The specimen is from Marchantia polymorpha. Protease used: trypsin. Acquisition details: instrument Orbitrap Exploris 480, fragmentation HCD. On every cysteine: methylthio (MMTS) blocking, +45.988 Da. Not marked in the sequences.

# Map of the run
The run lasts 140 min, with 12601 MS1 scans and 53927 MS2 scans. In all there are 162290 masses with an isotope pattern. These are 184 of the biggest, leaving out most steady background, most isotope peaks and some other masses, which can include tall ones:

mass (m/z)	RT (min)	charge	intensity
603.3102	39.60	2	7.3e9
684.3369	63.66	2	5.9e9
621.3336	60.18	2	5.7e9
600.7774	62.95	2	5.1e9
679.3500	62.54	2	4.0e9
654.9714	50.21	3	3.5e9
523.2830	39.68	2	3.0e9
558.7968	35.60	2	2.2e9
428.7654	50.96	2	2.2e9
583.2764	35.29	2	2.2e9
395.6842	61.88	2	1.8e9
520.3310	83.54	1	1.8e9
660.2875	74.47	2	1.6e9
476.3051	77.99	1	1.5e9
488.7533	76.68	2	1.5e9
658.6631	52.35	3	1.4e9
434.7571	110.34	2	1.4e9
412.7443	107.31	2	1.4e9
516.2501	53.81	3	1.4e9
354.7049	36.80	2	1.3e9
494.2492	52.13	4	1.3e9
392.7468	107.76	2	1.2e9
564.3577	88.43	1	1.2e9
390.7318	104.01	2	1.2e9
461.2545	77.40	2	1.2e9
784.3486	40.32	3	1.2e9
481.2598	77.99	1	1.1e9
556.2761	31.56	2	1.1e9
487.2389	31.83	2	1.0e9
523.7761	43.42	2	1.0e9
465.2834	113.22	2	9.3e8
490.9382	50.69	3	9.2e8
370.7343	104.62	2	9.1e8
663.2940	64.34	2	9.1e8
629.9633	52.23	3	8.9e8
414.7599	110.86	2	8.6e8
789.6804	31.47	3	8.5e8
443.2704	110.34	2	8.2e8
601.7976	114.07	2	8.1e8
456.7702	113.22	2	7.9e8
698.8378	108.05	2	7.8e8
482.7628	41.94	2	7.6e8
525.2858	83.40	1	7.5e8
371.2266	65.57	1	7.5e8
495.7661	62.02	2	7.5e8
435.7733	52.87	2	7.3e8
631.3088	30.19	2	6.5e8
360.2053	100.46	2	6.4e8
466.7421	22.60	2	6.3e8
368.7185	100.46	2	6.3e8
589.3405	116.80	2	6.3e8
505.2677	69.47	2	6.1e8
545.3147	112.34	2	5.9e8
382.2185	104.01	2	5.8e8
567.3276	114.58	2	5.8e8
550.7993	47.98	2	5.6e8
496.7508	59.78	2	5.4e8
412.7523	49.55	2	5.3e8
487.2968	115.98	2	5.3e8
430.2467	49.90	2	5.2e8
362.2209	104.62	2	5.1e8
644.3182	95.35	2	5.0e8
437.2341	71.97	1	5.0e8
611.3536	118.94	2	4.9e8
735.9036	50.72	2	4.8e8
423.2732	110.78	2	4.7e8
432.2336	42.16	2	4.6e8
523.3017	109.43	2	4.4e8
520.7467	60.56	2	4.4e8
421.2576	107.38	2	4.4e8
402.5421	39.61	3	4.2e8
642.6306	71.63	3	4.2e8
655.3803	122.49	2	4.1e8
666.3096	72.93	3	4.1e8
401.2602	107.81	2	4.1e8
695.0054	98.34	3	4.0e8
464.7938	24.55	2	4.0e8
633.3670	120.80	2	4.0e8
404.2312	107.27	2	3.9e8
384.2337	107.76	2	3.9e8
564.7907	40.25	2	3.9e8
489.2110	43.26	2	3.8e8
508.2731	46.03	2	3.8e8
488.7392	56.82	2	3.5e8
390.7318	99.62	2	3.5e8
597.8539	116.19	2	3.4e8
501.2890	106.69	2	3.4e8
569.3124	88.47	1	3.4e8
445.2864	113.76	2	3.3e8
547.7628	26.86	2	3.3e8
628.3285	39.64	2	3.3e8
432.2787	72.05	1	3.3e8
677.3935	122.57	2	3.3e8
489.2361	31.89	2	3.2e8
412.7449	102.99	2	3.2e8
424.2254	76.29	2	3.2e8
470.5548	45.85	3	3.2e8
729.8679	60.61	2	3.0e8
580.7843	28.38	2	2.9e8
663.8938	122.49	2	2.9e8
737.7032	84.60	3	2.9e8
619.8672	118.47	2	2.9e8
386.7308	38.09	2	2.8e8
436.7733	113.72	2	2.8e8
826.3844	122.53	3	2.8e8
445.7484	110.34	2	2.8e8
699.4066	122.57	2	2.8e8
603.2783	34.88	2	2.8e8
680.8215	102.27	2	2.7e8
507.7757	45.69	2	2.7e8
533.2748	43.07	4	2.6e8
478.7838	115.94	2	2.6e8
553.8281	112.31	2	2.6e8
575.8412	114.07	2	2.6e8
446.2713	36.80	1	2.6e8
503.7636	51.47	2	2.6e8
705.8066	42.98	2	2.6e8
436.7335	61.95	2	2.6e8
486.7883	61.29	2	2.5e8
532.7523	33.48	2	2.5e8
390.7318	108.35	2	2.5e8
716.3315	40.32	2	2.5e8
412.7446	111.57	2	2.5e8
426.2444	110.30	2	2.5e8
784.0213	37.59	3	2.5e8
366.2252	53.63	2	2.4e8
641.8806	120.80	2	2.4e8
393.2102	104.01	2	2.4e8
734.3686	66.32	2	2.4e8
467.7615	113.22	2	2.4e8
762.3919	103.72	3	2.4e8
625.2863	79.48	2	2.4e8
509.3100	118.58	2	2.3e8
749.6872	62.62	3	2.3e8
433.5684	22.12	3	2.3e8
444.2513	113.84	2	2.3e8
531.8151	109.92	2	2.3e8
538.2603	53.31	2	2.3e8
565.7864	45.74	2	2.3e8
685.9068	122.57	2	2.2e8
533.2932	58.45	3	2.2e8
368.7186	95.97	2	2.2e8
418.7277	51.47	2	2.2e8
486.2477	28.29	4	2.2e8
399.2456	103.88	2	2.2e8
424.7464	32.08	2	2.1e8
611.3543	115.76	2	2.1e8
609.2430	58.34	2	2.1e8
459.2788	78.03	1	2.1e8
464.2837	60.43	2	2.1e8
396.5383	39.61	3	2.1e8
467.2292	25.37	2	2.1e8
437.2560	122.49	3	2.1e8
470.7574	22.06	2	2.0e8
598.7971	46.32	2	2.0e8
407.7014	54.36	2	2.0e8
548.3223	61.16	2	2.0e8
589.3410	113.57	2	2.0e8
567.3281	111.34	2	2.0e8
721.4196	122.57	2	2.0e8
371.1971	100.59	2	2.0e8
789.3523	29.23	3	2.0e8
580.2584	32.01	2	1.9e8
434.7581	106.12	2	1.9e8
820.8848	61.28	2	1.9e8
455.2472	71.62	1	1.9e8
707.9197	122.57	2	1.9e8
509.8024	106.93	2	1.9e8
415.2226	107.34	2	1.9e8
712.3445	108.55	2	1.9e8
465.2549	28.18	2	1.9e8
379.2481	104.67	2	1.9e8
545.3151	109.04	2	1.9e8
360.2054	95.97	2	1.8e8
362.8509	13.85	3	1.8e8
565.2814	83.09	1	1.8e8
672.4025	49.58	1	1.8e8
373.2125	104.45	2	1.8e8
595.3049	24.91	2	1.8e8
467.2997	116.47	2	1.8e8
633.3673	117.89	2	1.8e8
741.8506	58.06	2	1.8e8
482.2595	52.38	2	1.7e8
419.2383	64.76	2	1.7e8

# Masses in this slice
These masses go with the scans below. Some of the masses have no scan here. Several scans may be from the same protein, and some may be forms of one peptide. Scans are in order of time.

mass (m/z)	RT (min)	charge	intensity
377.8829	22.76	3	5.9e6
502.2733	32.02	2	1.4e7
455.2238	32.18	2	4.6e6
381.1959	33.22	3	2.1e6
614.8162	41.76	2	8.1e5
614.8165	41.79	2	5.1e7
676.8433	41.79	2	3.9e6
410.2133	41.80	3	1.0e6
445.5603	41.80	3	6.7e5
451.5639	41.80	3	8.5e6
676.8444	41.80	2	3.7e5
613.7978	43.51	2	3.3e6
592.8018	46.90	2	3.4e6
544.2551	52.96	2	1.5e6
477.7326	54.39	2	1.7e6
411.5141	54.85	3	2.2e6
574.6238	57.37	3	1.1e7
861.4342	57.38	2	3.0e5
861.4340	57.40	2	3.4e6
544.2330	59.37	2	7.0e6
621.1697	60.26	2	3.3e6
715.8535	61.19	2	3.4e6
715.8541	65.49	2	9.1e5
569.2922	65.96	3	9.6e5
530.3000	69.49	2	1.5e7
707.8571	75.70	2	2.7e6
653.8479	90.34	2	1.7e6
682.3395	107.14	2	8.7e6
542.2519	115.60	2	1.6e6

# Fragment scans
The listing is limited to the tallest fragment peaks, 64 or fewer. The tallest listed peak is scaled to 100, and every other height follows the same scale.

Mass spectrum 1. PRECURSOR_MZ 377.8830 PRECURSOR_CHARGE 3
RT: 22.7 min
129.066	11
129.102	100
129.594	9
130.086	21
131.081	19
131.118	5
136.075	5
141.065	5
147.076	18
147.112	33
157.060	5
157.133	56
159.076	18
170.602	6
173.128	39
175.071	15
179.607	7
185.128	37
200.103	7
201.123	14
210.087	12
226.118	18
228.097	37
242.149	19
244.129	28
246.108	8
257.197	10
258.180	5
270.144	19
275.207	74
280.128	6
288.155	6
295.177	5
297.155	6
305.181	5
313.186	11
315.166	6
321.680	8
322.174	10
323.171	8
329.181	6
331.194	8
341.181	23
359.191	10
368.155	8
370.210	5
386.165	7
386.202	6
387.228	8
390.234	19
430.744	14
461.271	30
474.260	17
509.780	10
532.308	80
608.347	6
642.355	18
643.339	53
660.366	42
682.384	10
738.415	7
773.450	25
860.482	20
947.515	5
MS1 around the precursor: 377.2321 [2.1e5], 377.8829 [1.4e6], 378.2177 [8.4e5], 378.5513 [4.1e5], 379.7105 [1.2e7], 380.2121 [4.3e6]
Proposed sequence: IASSLQAADKK, confident
Fragment annotation:
y1 +K 147.112
y2 +K 275.207
y3 +D 390.234
y4 +A 461.271
y5 +A 532.308
y6 +Q 660.366
y7 +L 773.450
y7++ 387.228
y8 +S 860.482
y8++ 430.744
y9 +S 947.515
y9++ 474.260
y10++ +A 509.780
b2 +IA 185.128
b4 +SS 359.191
y1-H2O 129.102
y1-NH3 130.086
y2-H2O 257.197
y2-NH3 258.180
y2-NH3++ 129.594
y6-H2O 642.355
y6-NH3 643.339
y6-H2O++ 321.680
y6-NH3++ 322.174
b4-H2O 341.181
a2 157.133
a4 331.194
int. AS-CO 131.081
int. AS-H2O 141.065
int. SS-CO 147.076
int. SS-H2O 157.060
int. AS 159.076
int. SL-CO 173.128
int. SS 175.071
int. QA 200.103
int. SL 201.123
int. ASS-H2O 228.097
int. LQ 242.149
int. DK 244.129
int. ASS 246.108
int. SSL-H2O 270.144
int. SSL 288.155
int. LQA 313.186
int. ADK 315.166
int. SLQ 329.181
int. QAAD 386.165
int. AADK 386.202

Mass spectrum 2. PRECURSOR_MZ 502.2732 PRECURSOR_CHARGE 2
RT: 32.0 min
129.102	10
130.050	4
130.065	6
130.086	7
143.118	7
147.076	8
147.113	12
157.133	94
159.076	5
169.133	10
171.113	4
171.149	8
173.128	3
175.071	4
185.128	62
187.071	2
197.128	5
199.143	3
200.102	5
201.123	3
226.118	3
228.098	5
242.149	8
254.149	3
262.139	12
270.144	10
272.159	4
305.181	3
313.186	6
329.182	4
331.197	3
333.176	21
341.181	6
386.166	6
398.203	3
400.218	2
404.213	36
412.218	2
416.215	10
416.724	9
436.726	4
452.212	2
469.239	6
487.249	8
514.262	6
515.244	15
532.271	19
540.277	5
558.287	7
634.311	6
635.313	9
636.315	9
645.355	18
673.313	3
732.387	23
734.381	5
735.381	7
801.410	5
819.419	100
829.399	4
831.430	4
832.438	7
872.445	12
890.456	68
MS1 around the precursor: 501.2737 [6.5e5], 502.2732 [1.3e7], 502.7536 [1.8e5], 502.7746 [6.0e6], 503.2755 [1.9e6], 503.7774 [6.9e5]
Relative to scan 1, the neutral mass is about 128.10 Da lighter. Recurring here: that scan's b2 and y1. Shifted by that mass: that scan's y3 to 262.139 (y2 here), y4 to 333.176 (y3 here), y5 to 404.213 (y4 here), y6 to 532.271 (y5 here), y7 to 645.355 (y6 here).
Proposed sequence: IASSLQAADK, confident
Fragment annotation:
y1 +K 147.113
y2 +D 262.139
y3 +A 333.176
y4 +A 404.213
y5 +Q 532.271
y6 +L 645.355
y7 +S 732.387
y8 +S 819.419
y9 +A 890.456
b2 +IA 185.128
b3 +S 272.159
y1-H2O 129.102
y1-NH3 130.086
y5-H2O 514.262
y5-NH3 515.244
y8-H2O 801.410
y9-H2O 872.445
y9-H2O++ 436.726
b3-H2O 254.149
b4-H2O 341.181
a2 157.133
int. SS-CO 147.076
int. AS 159.076
int. SL-CO 173.128
int. SS 175.071
int. AD 187.071
int. QA 200.102
int. SL 201.123
int. LQ 242.149
int. LQA 313.186
int. SLQ 329.182
int. QAAD 386.166
int. SLQA 400.218
int. SSLQ 416.215

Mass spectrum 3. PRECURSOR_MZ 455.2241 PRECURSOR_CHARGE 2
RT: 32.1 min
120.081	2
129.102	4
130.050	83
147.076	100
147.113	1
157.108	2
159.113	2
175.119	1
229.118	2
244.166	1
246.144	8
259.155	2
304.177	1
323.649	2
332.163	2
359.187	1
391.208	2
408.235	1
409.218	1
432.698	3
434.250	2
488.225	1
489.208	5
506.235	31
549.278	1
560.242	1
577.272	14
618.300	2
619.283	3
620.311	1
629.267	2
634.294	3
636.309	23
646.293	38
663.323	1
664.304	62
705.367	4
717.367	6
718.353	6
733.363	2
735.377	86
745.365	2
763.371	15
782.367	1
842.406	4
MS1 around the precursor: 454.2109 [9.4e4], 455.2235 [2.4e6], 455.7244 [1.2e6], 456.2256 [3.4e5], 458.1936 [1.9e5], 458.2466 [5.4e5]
Proposed sequence: RFSDASVQ, confident
Fragment annotation:
y1 +Q 147.076
y2 +V 246.144
b2 +RF 304.177
b3 +S 391.208
b4 +D 506.235
b5 +A 577.272
b6 +S 664.304
b7 +V 763.371
y1-NH3 130.050
y2-NH3 229.118
b4-H2O 488.225
b4-NH3 489.208
b5-NH3 560.242
b6-H2O 646.293
b6-H2O++ 323.649
b7-H2O 745.365
a5 549.278
a6 636.309
a7 735.377
imm F 120.081

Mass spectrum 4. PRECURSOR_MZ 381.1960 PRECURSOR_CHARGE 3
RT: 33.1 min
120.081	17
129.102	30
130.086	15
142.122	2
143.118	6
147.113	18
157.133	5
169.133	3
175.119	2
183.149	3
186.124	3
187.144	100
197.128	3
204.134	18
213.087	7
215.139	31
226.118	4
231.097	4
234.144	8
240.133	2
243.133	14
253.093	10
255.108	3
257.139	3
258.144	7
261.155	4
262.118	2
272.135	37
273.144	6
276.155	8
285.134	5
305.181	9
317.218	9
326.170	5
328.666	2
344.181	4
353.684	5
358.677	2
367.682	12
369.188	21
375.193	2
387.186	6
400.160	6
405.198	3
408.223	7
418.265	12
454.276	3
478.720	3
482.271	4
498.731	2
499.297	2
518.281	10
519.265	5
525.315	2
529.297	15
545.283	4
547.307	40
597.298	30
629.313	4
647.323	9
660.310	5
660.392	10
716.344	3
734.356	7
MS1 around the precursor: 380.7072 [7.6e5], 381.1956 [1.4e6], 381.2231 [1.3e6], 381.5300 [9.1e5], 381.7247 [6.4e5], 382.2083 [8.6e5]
Proposed sequence: RDPLDHFNK, confident
Fragment annotation:
y1 +K 147.113
y2 +N 261.155
y3 +F 408.223
y4 +H 545.283
y4++ 273.144
y5 +D 660.310
b2 +RD 272.135
b3 +P 369.188
b4 +L 482.271
b5 +D 597.298
b6 +H 734.356
b6++ 367.682
y1-H2O 129.102
y1-NH3 130.086
b2-NH3 255.108
b6-H2O 716.344
b6-H2O++ 358.677
a4 454.276
p-H2O+++ 375.193
int. DPL 326.170
int. DHF 400.160
imm F 120.081

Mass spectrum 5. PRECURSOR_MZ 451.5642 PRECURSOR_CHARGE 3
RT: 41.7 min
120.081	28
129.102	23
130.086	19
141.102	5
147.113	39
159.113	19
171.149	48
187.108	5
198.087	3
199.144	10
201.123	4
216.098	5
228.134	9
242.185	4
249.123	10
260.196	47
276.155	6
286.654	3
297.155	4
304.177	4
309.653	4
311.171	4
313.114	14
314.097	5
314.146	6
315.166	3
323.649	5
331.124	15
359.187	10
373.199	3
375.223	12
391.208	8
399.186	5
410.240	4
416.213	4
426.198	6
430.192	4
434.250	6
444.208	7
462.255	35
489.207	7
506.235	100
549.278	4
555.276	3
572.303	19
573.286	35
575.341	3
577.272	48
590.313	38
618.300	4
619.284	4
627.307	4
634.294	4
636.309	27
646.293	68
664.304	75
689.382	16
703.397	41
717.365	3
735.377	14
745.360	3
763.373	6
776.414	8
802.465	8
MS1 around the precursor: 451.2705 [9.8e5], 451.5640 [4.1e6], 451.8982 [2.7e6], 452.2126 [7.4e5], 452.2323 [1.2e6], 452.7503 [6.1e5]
Against scan 3, this peptide measures about 443.24 Da heavier. Shared peaks include scan 3's b2, b3, b4, b5, b6 and b7. Moved by the same mass: that scan's y1 to 590.313 (y5 here), y2 to 689.382 (y6 here).
Proposed sequence: RFSDASVQSDIK, confident
Fragment annotation:
y1 +K 147.113
y2 +I 260.196
y3 +D 375.223
y4 +S 462.255
y5 +Q 590.313
y6 +V 689.382
y7 +S 776.414
b2 +RF 304.177
b3 +S 391.208
b4 +D 506.235
b5 +A 577.272
b6 +S 664.304
b7 +V 763.373
y1-H2O 129.102
y1-NH3 130.086
y2-H2O 242.185
y5-H2O 572.303
y5-NH3 573.286
y5-H2O++ 286.654
b3-H2O 373.199
b4-NH3 489.207
b6-H2O 646.293
b6-H2O++ 323.649
b7-H2O 745.360
a5 549.278
a6 636.309
a7 735.377
int. SV-CO 159.113
int. SV 187.108
int. QS-H2O 198.087
int. QS 216.098
int. VQ 228.134
int. SVQ-H2O 297.155
int. QSD-H2O 313.114
int. SVQ 315.166
int. QSD 331.124
int. VQSD 430.192
int. QSDI 444.208
imm F 120.081

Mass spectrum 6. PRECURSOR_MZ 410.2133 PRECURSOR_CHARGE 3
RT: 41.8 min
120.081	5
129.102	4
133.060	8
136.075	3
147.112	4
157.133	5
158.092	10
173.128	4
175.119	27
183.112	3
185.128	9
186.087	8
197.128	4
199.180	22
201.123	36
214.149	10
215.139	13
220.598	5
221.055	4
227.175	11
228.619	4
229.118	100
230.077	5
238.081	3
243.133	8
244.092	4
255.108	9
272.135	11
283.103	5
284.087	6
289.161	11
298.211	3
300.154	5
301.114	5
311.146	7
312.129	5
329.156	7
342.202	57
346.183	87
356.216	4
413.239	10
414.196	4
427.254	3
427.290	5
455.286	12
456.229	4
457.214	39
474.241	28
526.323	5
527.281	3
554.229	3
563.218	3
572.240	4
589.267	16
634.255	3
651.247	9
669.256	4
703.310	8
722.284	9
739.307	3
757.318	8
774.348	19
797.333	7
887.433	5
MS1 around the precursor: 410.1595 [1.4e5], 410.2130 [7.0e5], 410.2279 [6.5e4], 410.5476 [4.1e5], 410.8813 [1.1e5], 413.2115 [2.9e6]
Proposed sequence: VEIIANDQGNR, confident
Fragment annotation:
y1 +R 175.119
y2 +N 289.161
y3 +G 346.183
y4 +Q 474.241
y5 +D 589.267
y6 +N 703.310
y7 +A 774.348
y8 +I 887.433
b2 +VE 229.118
b3 +I 342.202
b4 +I 455.286
b5 +A 526.323
y1-NH3 158.092
y2-NH3 272.135
y3-NH3 329.156
y4-H2O 456.229
y4-NH3 457.214
y5-NH3 572.240
y7-NH3 757.318
a2 201.123
a4 427.290
int. IA-CO 157.133
int. IA 185.128
int. AN 186.087
int. II-CO 199.180
int. EI-CO 215.139
int. II 227.175
int. ND 230.077
int. EI 243.133
int. DQ 244.092
int. IIA 298.211
int. AND 301.114
int. EII 356.216
int. IAND 414.196
int. EIIA 427.254

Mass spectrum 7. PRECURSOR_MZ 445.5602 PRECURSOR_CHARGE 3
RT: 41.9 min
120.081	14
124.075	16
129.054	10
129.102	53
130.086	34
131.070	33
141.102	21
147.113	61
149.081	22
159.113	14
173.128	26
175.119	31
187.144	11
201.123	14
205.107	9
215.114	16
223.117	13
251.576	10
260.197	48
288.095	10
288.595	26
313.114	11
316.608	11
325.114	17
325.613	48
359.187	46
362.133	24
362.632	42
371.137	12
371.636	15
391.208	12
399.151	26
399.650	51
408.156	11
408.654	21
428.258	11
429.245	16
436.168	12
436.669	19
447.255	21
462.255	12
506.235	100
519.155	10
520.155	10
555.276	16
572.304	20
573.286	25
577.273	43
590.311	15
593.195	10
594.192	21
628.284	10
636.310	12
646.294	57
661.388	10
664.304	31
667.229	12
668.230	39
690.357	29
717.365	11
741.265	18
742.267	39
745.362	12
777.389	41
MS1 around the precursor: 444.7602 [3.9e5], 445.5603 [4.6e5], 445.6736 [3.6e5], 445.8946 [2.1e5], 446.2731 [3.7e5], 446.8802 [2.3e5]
Compared with scan 5, this peptide measures about 18.01 Da lighter. The peaks in common include that scan's b3, b4, b5, y1, y2, y4 and y5. Moved by the same mass: scan 5's b6 to 646.294, b7 to 745.362.
Proposed sequence: RFSDAS[-18.0106]VQSDIK, probable
Fragment annotation:
y1 +K 147.113
y2 +I 260.197
y4 +SD 462.255
y5 +Q 590.311
b3 +RFS 391.208
b4 +D 506.235
b5 +A 577.273
b6 +S[-18.0106] 646.294
b7 +V 745.362
y1-H2O 129.102
y1-NH3 130.086
y4-NH3++ 223.117
y5-H2O 572.304
y5-NH3 573.286
b6-H2O 628.284
a7 717.365
imm F 120.081

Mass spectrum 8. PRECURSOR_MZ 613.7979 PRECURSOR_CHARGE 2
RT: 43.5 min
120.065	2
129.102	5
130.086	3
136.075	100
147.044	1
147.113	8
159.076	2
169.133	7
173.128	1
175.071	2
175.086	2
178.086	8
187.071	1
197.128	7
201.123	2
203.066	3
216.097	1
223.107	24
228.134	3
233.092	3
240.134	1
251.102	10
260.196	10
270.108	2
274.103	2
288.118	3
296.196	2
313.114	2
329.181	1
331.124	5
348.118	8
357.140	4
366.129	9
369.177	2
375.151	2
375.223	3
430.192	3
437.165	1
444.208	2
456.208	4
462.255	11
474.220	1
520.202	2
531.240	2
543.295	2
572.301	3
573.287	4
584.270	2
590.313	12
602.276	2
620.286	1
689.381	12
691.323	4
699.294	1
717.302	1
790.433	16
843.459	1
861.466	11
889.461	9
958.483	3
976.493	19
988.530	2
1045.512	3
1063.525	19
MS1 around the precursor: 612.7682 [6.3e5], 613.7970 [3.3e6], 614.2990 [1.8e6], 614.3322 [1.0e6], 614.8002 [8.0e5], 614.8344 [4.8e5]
Proposed sequence: YSDATVQSDIK, confident
Fragment annotation:
y1 +K 147.113
y2 +I 260.196
y3 +D 375.223
y4 +S 462.255
y5 +Q 590.313
y6 +V 689.381
y7 +T 790.433
y8 +A 861.466
y9 +D 976.493
y10 +S 1063.525
b2 +YS 251.102
b3 +D 366.129
b4 +A 437.165
y1-H2O 129.102
y1-NH3 130.086
y5-H2O 572.301
y5-NH3 573.287
y8-H2O 843.459
y9-H2O 958.483
y10-H2O 1045.512
b2-H2O 233.092
b3-H2O 348.118
b5-H2O 520.202
a2 223.107
int. DA-CO 159.076
int. TV-CO 173.128
int. SD-CO 175.071
int. DA 187.071
int. TV 201.123
int. SD 203.066
int. QS 216.097
int. VQ 228.134
int. DAT-H2O 270.108
int. SDA 274.103
int. DAT 288.118
int. QSD-H2O 313.114
int. TVQ 329.181
int. QSD 331.124
int. SDAT 375.151
int. VQSD 430.192
int. QSDI 444.208
imm Y 136.075

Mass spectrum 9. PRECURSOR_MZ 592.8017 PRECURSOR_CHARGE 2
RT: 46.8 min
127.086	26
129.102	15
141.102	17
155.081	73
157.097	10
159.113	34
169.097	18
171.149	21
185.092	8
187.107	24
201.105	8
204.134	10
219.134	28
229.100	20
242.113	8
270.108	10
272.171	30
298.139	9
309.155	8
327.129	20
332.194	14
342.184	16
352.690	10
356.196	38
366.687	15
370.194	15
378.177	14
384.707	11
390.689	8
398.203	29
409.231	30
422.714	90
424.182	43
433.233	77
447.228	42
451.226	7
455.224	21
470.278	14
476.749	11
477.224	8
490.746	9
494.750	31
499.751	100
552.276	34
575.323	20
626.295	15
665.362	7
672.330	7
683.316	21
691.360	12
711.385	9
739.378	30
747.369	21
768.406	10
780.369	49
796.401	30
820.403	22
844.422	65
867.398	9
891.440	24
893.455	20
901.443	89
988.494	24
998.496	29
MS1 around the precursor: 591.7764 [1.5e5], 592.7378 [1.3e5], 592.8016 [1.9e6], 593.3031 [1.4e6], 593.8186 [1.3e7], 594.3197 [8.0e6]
Proposed sequence: VSPGPGDKPMIS, confident
Fragment annotation:
y2 +IS 219.134
y4 +PM 447.228
y5 +K 575.323
y7 +GD 747.369
y8 +P 844.422
y8++ 422.714
y9 +G 901.443
y9++ 451.226
y10 +P 998.496
y10++ 499.751
b2 +VS 187.107
y10-H2O++ 490.746
b2-H2O 169.097
a2 159.113
int. SPG 242.113
int. PGD 270.108
int. PGPG 309.155
int. GPGD 327.129
int. PMI 342.184
int. PGDK 398.203
int. PGPGD 424.182
int. KPMI 470.278
int. PGPGDK 552.276
int. PGDKPM 626.295

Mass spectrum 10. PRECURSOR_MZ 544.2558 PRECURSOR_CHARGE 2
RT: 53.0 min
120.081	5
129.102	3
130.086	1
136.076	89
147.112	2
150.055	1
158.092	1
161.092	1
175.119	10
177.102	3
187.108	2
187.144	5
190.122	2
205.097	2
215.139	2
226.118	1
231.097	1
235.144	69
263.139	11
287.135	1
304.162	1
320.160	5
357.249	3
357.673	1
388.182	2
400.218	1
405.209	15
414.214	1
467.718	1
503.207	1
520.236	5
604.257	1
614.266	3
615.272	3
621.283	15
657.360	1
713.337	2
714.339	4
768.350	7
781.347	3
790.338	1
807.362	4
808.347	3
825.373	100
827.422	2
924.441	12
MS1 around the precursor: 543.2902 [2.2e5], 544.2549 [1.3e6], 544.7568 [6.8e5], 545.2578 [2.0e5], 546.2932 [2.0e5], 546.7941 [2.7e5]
Proposed sequence: YVGFTDTER, confident
Fragment annotation:
y1 +R 175.119
y2 +E 304.162
y3 +T 405.209
y4 +D 520.236
y5 +T 621.283
y6 +F 768.350
y7 +G 825.373
y8 +V 924.441
b2 +YV 263.139
b3 +G 320.160
y1-NH3 158.092
y2-NH3 287.135
y3-NH3 388.182
y4-NH3 503.207
y5-NH3 604.257
y7-H2O 807.362
y7-NH3 808.347
a2 235.144
int. GF-CO 177.102
int. GF 205.097
int. TE 231.097
imm F 120.081
imm Y 136.076

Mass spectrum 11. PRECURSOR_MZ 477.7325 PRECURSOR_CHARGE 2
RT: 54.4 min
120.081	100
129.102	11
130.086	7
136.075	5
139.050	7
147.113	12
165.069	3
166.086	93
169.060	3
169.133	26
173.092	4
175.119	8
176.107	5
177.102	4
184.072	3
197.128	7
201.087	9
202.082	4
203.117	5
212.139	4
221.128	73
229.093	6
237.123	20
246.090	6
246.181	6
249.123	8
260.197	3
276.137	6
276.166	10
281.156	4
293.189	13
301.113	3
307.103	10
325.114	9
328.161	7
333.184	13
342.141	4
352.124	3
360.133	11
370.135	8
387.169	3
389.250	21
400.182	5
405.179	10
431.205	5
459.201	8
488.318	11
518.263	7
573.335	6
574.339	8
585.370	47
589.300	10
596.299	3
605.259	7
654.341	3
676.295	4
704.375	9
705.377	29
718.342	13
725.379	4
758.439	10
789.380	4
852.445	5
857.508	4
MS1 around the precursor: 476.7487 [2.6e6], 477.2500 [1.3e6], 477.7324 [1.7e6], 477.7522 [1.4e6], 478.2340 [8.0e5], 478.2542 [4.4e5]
Proposed sequence: M[+15.9949]KEIAEAF, confident
Fragment annotation:
y1 +F 166.086
y2 +A 237.123
b2 +M[+15.9949]K 276.137
b3 +E 405.179
b4 +I 518.263
b5 +A 589.300
b6 +E 718.342
b7 +A 789.380
b2-CH4SO 212.139
b3-H2O 387.169
b6-CH4SO 654.341
b7-CH4SO 725.379
imm F 120.081

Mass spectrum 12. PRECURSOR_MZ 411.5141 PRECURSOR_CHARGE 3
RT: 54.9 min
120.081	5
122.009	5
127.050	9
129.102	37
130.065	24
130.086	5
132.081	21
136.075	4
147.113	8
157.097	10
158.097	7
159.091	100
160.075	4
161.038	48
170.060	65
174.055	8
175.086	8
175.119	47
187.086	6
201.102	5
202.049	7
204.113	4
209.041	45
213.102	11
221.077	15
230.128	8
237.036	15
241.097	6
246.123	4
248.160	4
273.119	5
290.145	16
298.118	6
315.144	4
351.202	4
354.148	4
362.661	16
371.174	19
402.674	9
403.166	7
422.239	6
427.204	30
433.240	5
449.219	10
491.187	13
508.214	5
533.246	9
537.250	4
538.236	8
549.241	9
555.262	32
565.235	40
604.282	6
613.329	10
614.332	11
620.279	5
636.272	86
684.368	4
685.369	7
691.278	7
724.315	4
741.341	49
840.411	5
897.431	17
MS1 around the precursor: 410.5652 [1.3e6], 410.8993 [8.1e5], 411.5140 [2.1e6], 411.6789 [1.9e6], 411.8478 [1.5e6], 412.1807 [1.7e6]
Proposed sequence: SCVGVWQHDR, confident
Fragment annotation:
y1 +R 175.119
y2 +D 290.145
y3 +H 427.204
y4 +Q 555.262
y5 +W 741.341
y5++ 371.174
y6 +V 840.411
y7 +G 897.431
y7++ 449.219
b2 +SC 237.036
y2-NH3 273.119
y4-H2O 537.250
y4-NH3 538.236
y5-NH3 724.315
y5-NH3++ 362.661
a2 209.041
int. VG-CO 129.102
int. VG 157.097
int. WQ 315.144
imm W 159.091

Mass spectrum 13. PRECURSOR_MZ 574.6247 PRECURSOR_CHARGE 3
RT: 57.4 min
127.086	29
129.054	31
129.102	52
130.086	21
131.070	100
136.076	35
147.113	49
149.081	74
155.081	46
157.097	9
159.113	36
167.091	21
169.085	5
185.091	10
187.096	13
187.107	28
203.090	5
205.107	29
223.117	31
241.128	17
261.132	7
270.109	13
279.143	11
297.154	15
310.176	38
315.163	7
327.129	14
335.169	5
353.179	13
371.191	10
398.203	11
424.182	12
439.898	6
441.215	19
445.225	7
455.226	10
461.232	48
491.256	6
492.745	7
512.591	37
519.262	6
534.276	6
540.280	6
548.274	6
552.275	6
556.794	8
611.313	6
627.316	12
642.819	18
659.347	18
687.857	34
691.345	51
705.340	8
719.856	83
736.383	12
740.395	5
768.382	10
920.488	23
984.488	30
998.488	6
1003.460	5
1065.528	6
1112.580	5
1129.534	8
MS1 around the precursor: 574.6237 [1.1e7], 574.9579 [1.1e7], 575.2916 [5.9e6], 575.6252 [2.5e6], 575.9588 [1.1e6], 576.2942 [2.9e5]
Relative to scan 9, the neutral mass is about 537.26 Da heavier. The peaks in common include scan 9's b2. Shifted by that mass, divided by the ion's charge: scan 9's y4 to 984.488 (y8 here), y5 to 1112.580 (y9 here), y8++ to 691.345 (y12++ here), y9++ to 719.856 (y13++ here), y10++ to 768.382 (y14++ here).
Proposed sequence: VSPGPGDKPM[+15.9949]ISVMYK, confident
Fragment annotation:
y1 +K 147.113
y2 +Y 310.176
y3 +M 441.215
y4 +V 540.280
y5 +S 627.316
y6 +I 740.395
y8 +PM[+15.9949] 984.488
y8++ 492.745
y9 +K 1112.580
y9++ 556.794
y11++ +GD 642.819
y12++ +P 691.345
y13++ +G 719.856
y14++ +P 768.382
y14+++ 512.591
b2 +VS 187.107
b11++ 548.274
y1-H2O 129.102
y1-NH3 130.086
y8-CH4SO 920.488
y12-CH4SO++ 659.347
y13-CH4SO++ 687.857
y14-CH4SO++ 736.383
a2 159.113
int. PGD 270.109
int. GPGD 327.129
int. PGDK 398.203
int. PGPGD 424.182
int. PGPGDK 552.275
imm Y 136.076

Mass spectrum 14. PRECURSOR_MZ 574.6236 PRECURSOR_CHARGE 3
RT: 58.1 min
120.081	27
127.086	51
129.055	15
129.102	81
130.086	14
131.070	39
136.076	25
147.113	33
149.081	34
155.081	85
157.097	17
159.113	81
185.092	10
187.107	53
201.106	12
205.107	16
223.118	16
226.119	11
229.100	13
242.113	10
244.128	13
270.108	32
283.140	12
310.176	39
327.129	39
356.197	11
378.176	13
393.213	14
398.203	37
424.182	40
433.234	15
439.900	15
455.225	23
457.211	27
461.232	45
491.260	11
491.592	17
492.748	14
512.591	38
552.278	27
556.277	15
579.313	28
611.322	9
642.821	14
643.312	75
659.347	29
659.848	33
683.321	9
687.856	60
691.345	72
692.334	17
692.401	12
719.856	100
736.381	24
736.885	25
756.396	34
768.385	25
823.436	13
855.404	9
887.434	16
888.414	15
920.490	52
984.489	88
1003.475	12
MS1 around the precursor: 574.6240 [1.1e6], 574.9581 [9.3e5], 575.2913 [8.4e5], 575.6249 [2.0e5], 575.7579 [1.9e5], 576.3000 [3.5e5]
The same precursor as scan 13. A modification may sit on another residue here, which would move the fragments between the two sites. Shared peaks include that scan's y2, y8, y8++, y11++, y12++, y13++, y14++ and y14+++.
Proposed sequence: VSPGPGDKPMISVM[+15.9949]YK, confident
Fragment annotation:
y1 +K 147.113
y2 +Y 310.176
y3 +M[+15.9949] 457.211
y4 +V 556.277
y5 +S 643.312
y6 +I 756.396
y7 +M 887.434
y8 +P 984.489
y8++ 492.748
y11++ +GDK 642.821
y12++ +P 691.345
y13++ +G 719.856
y14++ +P 768.385
y14+++ 512.591
b2 +VS 187.107
y1-H2O 129.102
y1-NH3 130.086
y3-CH4SO 393.213
y5-CH4SO 579.313
y6-CH4SO 692.401
y7-CH4SO 823.436
y8-CH4SO 920.490
y12-CH4SO++ 659.347
y13-CH4SO++ 687.856
y14-CH4SO++ 736.381
a2 159.113
int. SPG 242.113
int. PGD 270.108
int. GPGD 327.129
int. PGDK 398.203
int. PGPGD 424.182
int. PGPGDK 552.278
imm Y 136.076
y12-CH4SO++ 13C 659.848
y14-CH4SO++ 13C 736.885

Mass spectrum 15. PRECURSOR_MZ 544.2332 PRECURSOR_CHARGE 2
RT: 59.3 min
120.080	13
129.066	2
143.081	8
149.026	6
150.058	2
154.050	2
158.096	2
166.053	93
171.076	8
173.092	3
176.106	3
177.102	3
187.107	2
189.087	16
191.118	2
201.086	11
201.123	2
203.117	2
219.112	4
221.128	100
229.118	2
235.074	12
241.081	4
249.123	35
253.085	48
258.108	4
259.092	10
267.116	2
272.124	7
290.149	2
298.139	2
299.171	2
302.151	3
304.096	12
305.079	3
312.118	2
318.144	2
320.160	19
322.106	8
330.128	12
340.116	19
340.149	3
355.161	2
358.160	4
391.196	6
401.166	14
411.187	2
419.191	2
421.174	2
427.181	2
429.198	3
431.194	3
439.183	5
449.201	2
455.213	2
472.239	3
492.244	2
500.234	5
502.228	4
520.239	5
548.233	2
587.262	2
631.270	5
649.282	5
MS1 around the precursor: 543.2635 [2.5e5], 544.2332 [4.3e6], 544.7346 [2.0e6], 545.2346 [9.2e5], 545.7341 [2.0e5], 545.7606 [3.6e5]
Proposed sequence: TFAAEEVSSM[+15.9949], confident
Fragment annotation:
y1 +M[+15.9949] 166.053
y2 +S 253.085
y3 +S 340.116
y4 +V 439.183
b2 +TF 249.123
b3 +A 320.160
b4 +A 391.196
b5 +E 520.239
b6 +E 649.282
y2-CH4SO 189.087
y2-H2O 235.074
y3-H2O 322.106
y4-H2O 421.174
b3-H2O 302.151
b5-H2O 502.228
b6-H2O 631.270
a2 221.128
a5 492.244
int. AA 143.081
int. AE-CO 173.092
int. VS 187.107
int. FA-CO 191.118
int. AE 201.086
int. EV-CO 201.123
int. FA 219.112
int. EV 229.118
int. EE-H2O 241.081
int. EE 259.092
int. AAE 272.124
int. FAA 290.149
int. AEE-H2O 312.118
int. AEE 330.128
int. EEV-H2O 340.149
int. EEV 358.160
int. AAEE 401.166
int. FAAE 419.191
int. AEEV 429.198
imm F 120.080

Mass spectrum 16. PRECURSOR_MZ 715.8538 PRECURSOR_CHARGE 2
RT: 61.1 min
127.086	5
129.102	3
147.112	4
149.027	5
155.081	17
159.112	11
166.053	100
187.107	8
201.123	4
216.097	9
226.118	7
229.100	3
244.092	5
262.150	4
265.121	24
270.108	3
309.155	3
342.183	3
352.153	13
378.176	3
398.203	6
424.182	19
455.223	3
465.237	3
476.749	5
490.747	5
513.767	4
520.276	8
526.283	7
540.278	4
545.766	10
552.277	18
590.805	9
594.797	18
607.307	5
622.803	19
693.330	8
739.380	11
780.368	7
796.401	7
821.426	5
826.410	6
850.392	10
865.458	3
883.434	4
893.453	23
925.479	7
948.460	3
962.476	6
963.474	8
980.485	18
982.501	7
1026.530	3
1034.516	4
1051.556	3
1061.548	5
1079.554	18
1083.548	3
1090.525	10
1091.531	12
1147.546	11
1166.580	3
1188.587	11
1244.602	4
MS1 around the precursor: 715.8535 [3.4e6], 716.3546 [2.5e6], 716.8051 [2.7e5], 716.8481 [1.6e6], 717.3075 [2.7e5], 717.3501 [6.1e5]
Against scan 14, this peptide measures about 291.16 Da lighter. Shared peaks include that scan's b2. Shifted by that mass: that scan's y3 to 166.053 (y1 here), y4 to 265.121 (y2 here), y5 to 352.153 (y3 here), y6 to 465.237 (y4 here), y8 to 693.330 (y6 here).
Proposed sequence: VSPGPGDKPMISVM[+15.9949], confident
Fragment annotation:
y1 +M[+15.9949] 166.053
y2 +V 265.121
y3 +S 352.153
y4 +I 465.237
y6 +PM 693.330
y7 +K 821.426
y10 +PGD 1090.525
y10++ 545.766
y11 +G 1147.546
y12 +P 1244.602
y12++ 622.803
b2 +VS 187.107
b11 1079.554
b11++ 540.278
b12 +S 1166.580
y2-CH4SO 201.123
y10-CH4SO 1026.530
y10-CH4SO++ 513.767
y11-CH4SO 1083.548
y12-CH4SO++ 590.805
b10-H2O 948.460
b11-H2O 1061.548
a2 159.112
a11 1051.556
int. PG-CO 127.086
int. PG 155.081
int. PM 229.100
int. PGD 270.108
int. PGPG 309.155
int. PMI 342.183
int. PGDK 398.203
int. PGPGD 424.182
int. PGPGDK 552.277
y10 13C 1091.531

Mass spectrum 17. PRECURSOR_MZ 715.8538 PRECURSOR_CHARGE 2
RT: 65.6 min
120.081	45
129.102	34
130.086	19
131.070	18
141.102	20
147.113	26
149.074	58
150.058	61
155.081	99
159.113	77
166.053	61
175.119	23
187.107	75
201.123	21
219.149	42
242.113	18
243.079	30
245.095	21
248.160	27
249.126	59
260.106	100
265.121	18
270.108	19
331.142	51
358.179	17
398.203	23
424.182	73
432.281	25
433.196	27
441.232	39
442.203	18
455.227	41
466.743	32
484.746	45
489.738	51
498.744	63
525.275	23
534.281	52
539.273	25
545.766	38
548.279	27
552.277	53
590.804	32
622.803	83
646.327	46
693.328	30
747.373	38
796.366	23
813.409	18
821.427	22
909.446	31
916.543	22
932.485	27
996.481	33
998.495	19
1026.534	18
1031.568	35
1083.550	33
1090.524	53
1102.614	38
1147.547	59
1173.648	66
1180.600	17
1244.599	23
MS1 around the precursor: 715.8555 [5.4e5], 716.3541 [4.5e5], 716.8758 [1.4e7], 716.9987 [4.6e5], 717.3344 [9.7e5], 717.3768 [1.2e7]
Same precursor as scan 16, but 4 min later. A modification may sit on another residue here, which would move the fragments between the two sites. Recurring here: that scan's b2, y6, y7, y10, y10++, y11, y12 and y12++.
Proposed sequence: VSPGPGDKPM[+15.9949]ISVM, probable
Fragment annotation:
y1 +M 150.058
y2 +V 249.126
y6 693.328
y7 +K 821.427
y10 +PGD 1090.524
y10++ 545.766
y11 +G 1147.547
y12 +P 1244.599
y12++ 622.803
b2 +VS 187.107
b11++ 548.279
y11-CH4SO 1083.550
y12-CH4SO 1180.600
y12-CH4SO++ 590.804
b11-H2O++ 539.273
a2 159.113
int. SPG 242.113
int. PGD 270.108
int. PM[+15.9949]I 358.179
int. PGDK 398.203
int. PGPGD 424.182
int. PGPGDK 552.277

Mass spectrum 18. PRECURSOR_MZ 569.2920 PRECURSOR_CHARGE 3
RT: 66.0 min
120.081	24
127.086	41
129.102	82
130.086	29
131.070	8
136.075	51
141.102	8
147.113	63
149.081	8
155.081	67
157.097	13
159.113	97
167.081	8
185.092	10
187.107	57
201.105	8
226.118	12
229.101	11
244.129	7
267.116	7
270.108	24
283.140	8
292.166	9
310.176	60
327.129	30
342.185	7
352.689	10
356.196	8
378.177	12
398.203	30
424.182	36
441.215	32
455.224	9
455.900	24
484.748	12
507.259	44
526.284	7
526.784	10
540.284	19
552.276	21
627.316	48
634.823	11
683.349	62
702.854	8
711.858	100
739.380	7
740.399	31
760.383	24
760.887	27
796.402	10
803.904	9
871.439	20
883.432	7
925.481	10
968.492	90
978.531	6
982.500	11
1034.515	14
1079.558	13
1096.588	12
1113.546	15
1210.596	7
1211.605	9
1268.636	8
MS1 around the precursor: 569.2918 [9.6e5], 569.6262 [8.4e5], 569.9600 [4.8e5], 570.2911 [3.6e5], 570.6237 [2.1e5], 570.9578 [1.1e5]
Compared with scan 14, the neutral mass is about 15.99 Da lighter. The peaks in common include scan 14's b2, y1 and y2. Moved by the same mass: that scan's y3 to 441.215, y4 to 540.284, y5 to 627.316, y6 to 740.399, y7 to 871.439.
Proposed sequence: VSPGPGDKPMISVMYK, confident
Fragment annotation:
y1 +K 147.113
y2 +Y 310.176
y3 +M 441.215
y4 +V 540.284
y5 +S 627.316
y6 +I 740.399
y7 +M 871.439
y8 +P 968.492
y8++ 484.748
y9 +K 1096.588
y10 +D 1211.605
y11 +G 1268.636
y11++ 634.823
y12++ +P 683.349
y13++ +G 711.858
y14++ +P 760.383
y14+++ 507.259
y15++ +S 803.904
b2 +VS 187.107
b11 1079.558
y1-H2O 129.102
y1-NH3 130.086
y2-H2O 292.166
y13-H2O++ 702.854
a2 159.113
int. PG-CO 127.086
int. PG 155.081
int. SP-CO 157.097
int. SP-H2O 167.081
int. SP 185.092
int. PM-CO 201.105
int. PM 229.101
int. DK 244.129
int. PGD 270.108
int. GPGD 327.129
int. PMI 342.185
int. PGDK 398.203
int. PGPGD 424.182
int. PGPGDK 552.276
imm Y 136.075
y14++ 13C 760.887

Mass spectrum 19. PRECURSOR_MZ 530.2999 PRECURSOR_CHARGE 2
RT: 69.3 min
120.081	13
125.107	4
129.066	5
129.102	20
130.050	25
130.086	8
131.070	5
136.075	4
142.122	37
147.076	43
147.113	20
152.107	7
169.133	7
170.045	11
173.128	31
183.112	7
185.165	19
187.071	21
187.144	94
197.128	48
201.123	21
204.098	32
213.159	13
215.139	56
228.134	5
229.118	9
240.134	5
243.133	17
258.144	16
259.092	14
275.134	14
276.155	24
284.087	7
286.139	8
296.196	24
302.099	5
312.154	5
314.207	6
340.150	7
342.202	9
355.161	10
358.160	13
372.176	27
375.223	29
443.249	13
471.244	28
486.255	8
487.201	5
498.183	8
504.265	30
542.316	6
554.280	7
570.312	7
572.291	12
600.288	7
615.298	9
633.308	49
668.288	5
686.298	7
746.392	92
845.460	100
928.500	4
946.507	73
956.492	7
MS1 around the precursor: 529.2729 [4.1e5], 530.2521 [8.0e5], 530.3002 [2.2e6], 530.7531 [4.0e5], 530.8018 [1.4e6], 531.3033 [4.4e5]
Proposed sequence: ITVLEEVEK, confident
Fragment annotation:
y1 +K 147.113
y2 +E 276.155
y3 +V 375.223
y4 +E 504.265
y5 +E 633.308
y6 +L 746.392
y7 +V 845.460
y8 +T 946.507
b2 +IT 215.139
b3 +V 314.207
y1-H2O 129.102
y1-NH3 130.086
y2-H2O 258.144
y4-H2O 486.255
y5-H2O 615.298
y8-H2O 928.500
b2-H2O 197.128
b3-H2O 296.196
a2 187.144
int. TV-CO 173.128
int. TV-H2O 183.112
int. VL-CO 185.165
int. TV 201.123
int. VL 213.159
int. EV 229.118
int. LE 243.133
int. EE 259.092
int. EEV-H2O 340.150
int. VLE 342.202
int. EEV 358.160
int. LEE 372.176
int. TVLE 443.249
int. VLEE 471.244
int. EEVE 487.201

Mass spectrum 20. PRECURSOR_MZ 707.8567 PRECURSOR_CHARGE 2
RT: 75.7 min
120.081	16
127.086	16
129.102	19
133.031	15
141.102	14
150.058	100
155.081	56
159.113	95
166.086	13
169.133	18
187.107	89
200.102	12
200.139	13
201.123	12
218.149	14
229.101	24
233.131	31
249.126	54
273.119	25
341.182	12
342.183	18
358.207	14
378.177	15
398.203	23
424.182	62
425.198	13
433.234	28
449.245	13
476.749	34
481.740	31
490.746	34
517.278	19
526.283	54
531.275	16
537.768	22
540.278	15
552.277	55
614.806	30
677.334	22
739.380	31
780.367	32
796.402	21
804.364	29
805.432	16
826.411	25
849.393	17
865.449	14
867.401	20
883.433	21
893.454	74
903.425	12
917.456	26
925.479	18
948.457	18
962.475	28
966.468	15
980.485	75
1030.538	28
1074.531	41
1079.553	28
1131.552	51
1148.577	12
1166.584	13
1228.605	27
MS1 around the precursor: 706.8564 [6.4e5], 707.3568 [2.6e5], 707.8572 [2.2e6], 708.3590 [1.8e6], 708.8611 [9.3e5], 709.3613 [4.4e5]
Relative to scan 16, this peptide measures about 15.99 Da lighter. The peaks in common include scan 16's b2, b11, b11++ and b12. Shifted by that mass: that scan's y1 to 150.058, y2 to 249.126, y4 to 449.245, y6 to 677.334, y7 to 805.432.
Proposed sequence: VSPGPGDKPMISVM, confident
Fragment annotation:
y1 +M 150.058
y2 +V 249.126
y4 +IS 449.245
y6 +PM 677.334
y7 +K 805.432
y10 +PGD 1074.531
y10++ 537.768
y11 +G 1131.552
y12 +P 1228.605
y12++ 614.806
b2 +VS 187.107
b4 +PG 341.182
b10 966.468
b11 +I 1079.553
b11++ 540.278
b12 +S 1166.584
y8-NH3 903.425
b10-H2O 948.457
b11-H2O++ 531.275
b12-H2O 1148.577
a2 159.113
int. PMI 342.183
int. PGDK 398.203
int. PGPGD 424.182
int. PGPGDK 552.277

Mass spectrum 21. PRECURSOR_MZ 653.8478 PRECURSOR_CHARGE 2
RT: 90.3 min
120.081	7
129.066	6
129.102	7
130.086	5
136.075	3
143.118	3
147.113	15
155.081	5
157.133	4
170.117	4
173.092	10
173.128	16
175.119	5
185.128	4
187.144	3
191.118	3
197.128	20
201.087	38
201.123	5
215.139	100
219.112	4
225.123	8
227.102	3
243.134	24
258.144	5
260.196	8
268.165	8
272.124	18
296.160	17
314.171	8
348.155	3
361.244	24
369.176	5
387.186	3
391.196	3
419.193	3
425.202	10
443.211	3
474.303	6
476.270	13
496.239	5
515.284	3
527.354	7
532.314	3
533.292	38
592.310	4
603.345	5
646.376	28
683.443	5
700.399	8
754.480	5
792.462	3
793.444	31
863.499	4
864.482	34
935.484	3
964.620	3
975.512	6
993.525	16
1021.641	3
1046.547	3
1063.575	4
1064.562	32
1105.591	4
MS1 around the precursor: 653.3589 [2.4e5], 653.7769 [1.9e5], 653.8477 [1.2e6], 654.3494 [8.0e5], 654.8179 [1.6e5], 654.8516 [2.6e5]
Proposed sequence: EIAEAFLGN[+0.9840]TIK, confident
Fragment annotation:
y1 +K 147.113
y2 +I 260.196
y3 +T 361.244
y4 +N[+0.9840] 476.270
y5 +G 533.292
y6 +L 646.376
y7 +F 793.444
y8 +A 864.482
y9 +E 993.525
y10 +A 1064.562
b2 +EI 243.134
b3 +A 314.171
b4 +E 443.211
y1-H2O 129.102
y1-NH3 130.086
y5-H2O 515.284
y9-H2O 975.512
y10-H2O 1046.547
b2-H2O 225.123
b3-H2O 296.160
b4-H2O 425.202
b5-H2O 496.239
a2 215.139
int. IA-CO 157.133
int. AE-CO 173.092
int. IA 185.128
int. AF-CO 191.118
int. AE 201.087
int. AF 219.112
int. AEA 272.124
int. EAF 348.155
int. LGN[+0.9840]T 387.186
int. AEAF 419.193
imm F 120.081

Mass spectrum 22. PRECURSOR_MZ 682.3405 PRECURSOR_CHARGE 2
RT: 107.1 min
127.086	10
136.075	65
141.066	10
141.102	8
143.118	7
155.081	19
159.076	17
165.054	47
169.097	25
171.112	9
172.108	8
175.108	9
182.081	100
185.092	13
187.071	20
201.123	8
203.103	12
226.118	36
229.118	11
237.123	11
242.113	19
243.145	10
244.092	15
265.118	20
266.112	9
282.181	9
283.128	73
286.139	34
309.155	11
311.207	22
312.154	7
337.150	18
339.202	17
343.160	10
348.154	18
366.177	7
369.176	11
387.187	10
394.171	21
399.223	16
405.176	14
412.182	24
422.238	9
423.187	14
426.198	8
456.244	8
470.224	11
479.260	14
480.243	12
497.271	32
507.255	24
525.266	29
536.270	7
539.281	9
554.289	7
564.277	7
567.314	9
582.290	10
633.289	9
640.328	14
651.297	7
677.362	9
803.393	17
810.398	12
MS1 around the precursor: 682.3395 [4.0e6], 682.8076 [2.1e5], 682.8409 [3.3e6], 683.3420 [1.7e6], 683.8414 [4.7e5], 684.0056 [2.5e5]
Proposed sequence: GEGPAIGIDLGTTY, confident
Fragment annotation:
y1 +Y 182.081
y2 +T 283.128
b2 +GE 187.071
b3 +G 244.092
b5 +PA 412.182
b6 +I 525.266
b7 +G 582.290
b9 +ID 810.398
y2-H2O 265.118
y4-H2O 423.187
y5-H2O 536.270
y6-H2O 651.297
b5-H2O 394.171
b6-H2O 507.255
b7-H2O 564.277
b8-H2O 677.362
a2 159.076
a6 497.271
a7 554.289
int. GP-CO 127.086
int. PA-CO 141.102
int. IG-CO 143.118
int. GP 155.081
int. PA 169.097
int. IG 171.112
int. TT-CO 175.108
int. TT-H2O 185.092
int. ID-CO 201.123
int. TT 203.103
int. GPA 226.118
int. ID 229.118
int. PAI 282.181
int. GID 286.139
int. GPAI 339.202
int. DLGT 387.187
int. IGID 399.223
int. PAIGID 567.314
imm Y 136.075

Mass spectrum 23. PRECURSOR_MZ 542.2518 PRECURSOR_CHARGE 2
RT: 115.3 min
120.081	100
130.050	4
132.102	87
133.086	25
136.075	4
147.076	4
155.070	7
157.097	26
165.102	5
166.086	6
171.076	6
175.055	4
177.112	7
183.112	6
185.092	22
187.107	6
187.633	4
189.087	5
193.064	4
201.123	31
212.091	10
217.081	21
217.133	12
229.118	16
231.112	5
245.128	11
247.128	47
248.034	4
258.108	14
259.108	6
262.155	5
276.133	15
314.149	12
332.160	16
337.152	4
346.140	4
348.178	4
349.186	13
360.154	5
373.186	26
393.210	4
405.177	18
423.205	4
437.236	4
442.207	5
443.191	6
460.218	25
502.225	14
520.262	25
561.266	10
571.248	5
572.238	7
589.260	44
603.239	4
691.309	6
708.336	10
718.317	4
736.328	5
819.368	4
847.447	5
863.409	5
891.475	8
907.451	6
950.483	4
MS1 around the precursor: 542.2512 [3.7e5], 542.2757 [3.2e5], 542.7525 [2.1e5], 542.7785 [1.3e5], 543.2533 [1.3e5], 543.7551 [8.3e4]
Proposed sequence: SPFQEFTDL, confident
Fragment annotation:
y1 +L 132.102
y2 +D 247.128
y3 +T 348.178
b2 +SP 185.092
b3 +F 332.160
b4 +Q 460.218
b5 +E 589.260
b6 +F 736.328
y2-H2O 229.118
b3-H2O 314.149
b4-H2O 442.207
b4-NH3 443.191
b5-H2O 571.248
b5-NH3 572.238
b6-H2O 718.317
b7-H2O 819.368
a2 157.097
a5 561.266
a6 708.336
int. TD-CO 189.087
int. TD 217.081
int. PF-CO 217.133
int. PF 245.128
int. QE 258.108
int. FQ 276.133
int. PFQ 373.186
int. FQE 405.177
int. PFQE 502.225
imm F 120.081

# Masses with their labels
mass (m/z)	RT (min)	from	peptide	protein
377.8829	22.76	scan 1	IASSLQAADKK	a variant or close relative of Uncharacterized protein (A0A176VKF2)
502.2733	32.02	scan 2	IASSLQAADK	a variant or close relative of Uncharacterized protein (A0A176VKF2)
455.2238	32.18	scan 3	RFSDASVQ	Uncharacterized protein (A0A176VKF2)
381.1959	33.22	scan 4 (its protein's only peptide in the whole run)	RDPLDHFNK	Uncharacterized protein (A0A176VGX7) (rests on one peptide)
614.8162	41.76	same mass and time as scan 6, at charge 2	VEIIANDQGNR	Uncharacterized protein (A0A176VKF2)
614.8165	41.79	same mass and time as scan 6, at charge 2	VEIIANDQGNR	Uncharacterized protein (A0A176VKF2)
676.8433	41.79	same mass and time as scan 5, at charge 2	RFSDASVQSDIK	Uncharacterized protein (A0A176VKF2)
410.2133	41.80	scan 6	VEIIANDQGNR	Uncharacterized protein (A0A176VKF2)
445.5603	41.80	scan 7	RFSDAS[-18.0106]VQSDIK	Uncharacterized protein (A0A176VKF2)
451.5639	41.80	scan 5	RFSDASVQSDIK	Uncharacterized protein (A0A176VKF2)
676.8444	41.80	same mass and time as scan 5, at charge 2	RFSDASVQSDIK	Uncharacterized protein (A0A176VKF2)
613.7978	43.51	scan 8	YSDATVQSDIK	a variant or close relative of Uncharacterized protein (A0A176VKF2)
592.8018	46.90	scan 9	VSPGPGDKPMIS	Uncharacterized protein (A0A176VKF2)
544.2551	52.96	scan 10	YVGFTDTER	Uncharacterized protein (A0A176VKF2)
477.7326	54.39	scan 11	M[+15.9949]KEIAEAF	Uncharacterized protein (A0A176VKF2)
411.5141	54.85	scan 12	SCVGVWQHDR	Uncharacterized protein (A0A176VKF2)
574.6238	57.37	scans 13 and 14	VSPGPGDKPM[+15.9949]ISVMYK	Uncharacterized protein (A0A176VKF2)
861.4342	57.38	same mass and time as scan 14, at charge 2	VSPGPGDKPMISVM[+15.9949]YK	Uncharacterized protein (A0A176VKF2)
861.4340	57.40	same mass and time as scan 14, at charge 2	VSPGPGDKPMISVM[+15.9949]YK	Uncharacterized protein (A0A176VKF2)
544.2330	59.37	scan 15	TFAAEEVSSM[+15.9949]	Uncharacterized protein (A0A176VKF2)
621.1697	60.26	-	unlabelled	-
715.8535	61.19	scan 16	VSPGPGDKPMISVM[+15.9949]	Uncharacterized protein (A0A176VKF2)
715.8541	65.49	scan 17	VSPGPGDKPM[+15.9949]ISVM	Uncharacterized protein (A0A176VKF2)
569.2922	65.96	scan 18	VSPGPGDKPMISVMYK	Uncharacterized protein (A0A176VKF2)
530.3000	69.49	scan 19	ITVLEEVEK	Small ribosomal subunit protein uS5 (A0A176W7S6)
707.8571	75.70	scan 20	VSPGPGDKPMISVM	Uncharacterized protein (A0A176VKF2)
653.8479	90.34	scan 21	EIAEAFLGN[+0.9840]TIK	Uncharacterized protein (A0A176VKF2)
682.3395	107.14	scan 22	GEGPAIGIDLGTTY	Uncharacterized protein (A0A176VKF2)
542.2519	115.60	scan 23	SPFQEFTDL	Small ribosomal subunit protein uS5 (A0A176W7S6)

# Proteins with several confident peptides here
- Scans 1, 2, 3, 5, 6, 7, 8, 9, 10, 11, 12, 13, 14, 15, 16, 17, 18, 20, 21 and 22: 15 peptides of Uncharacterized protein (AXG93_3506s1130, A0A176VKF2) or of its close relatives.
- Scans 19 and 23: 2 peptides of Small ribosomal subunit protein uS5 (AXG93_1390s1030, A0A176W7S6). These scans cover residues 534-542 and 549-557 of its 561 residues.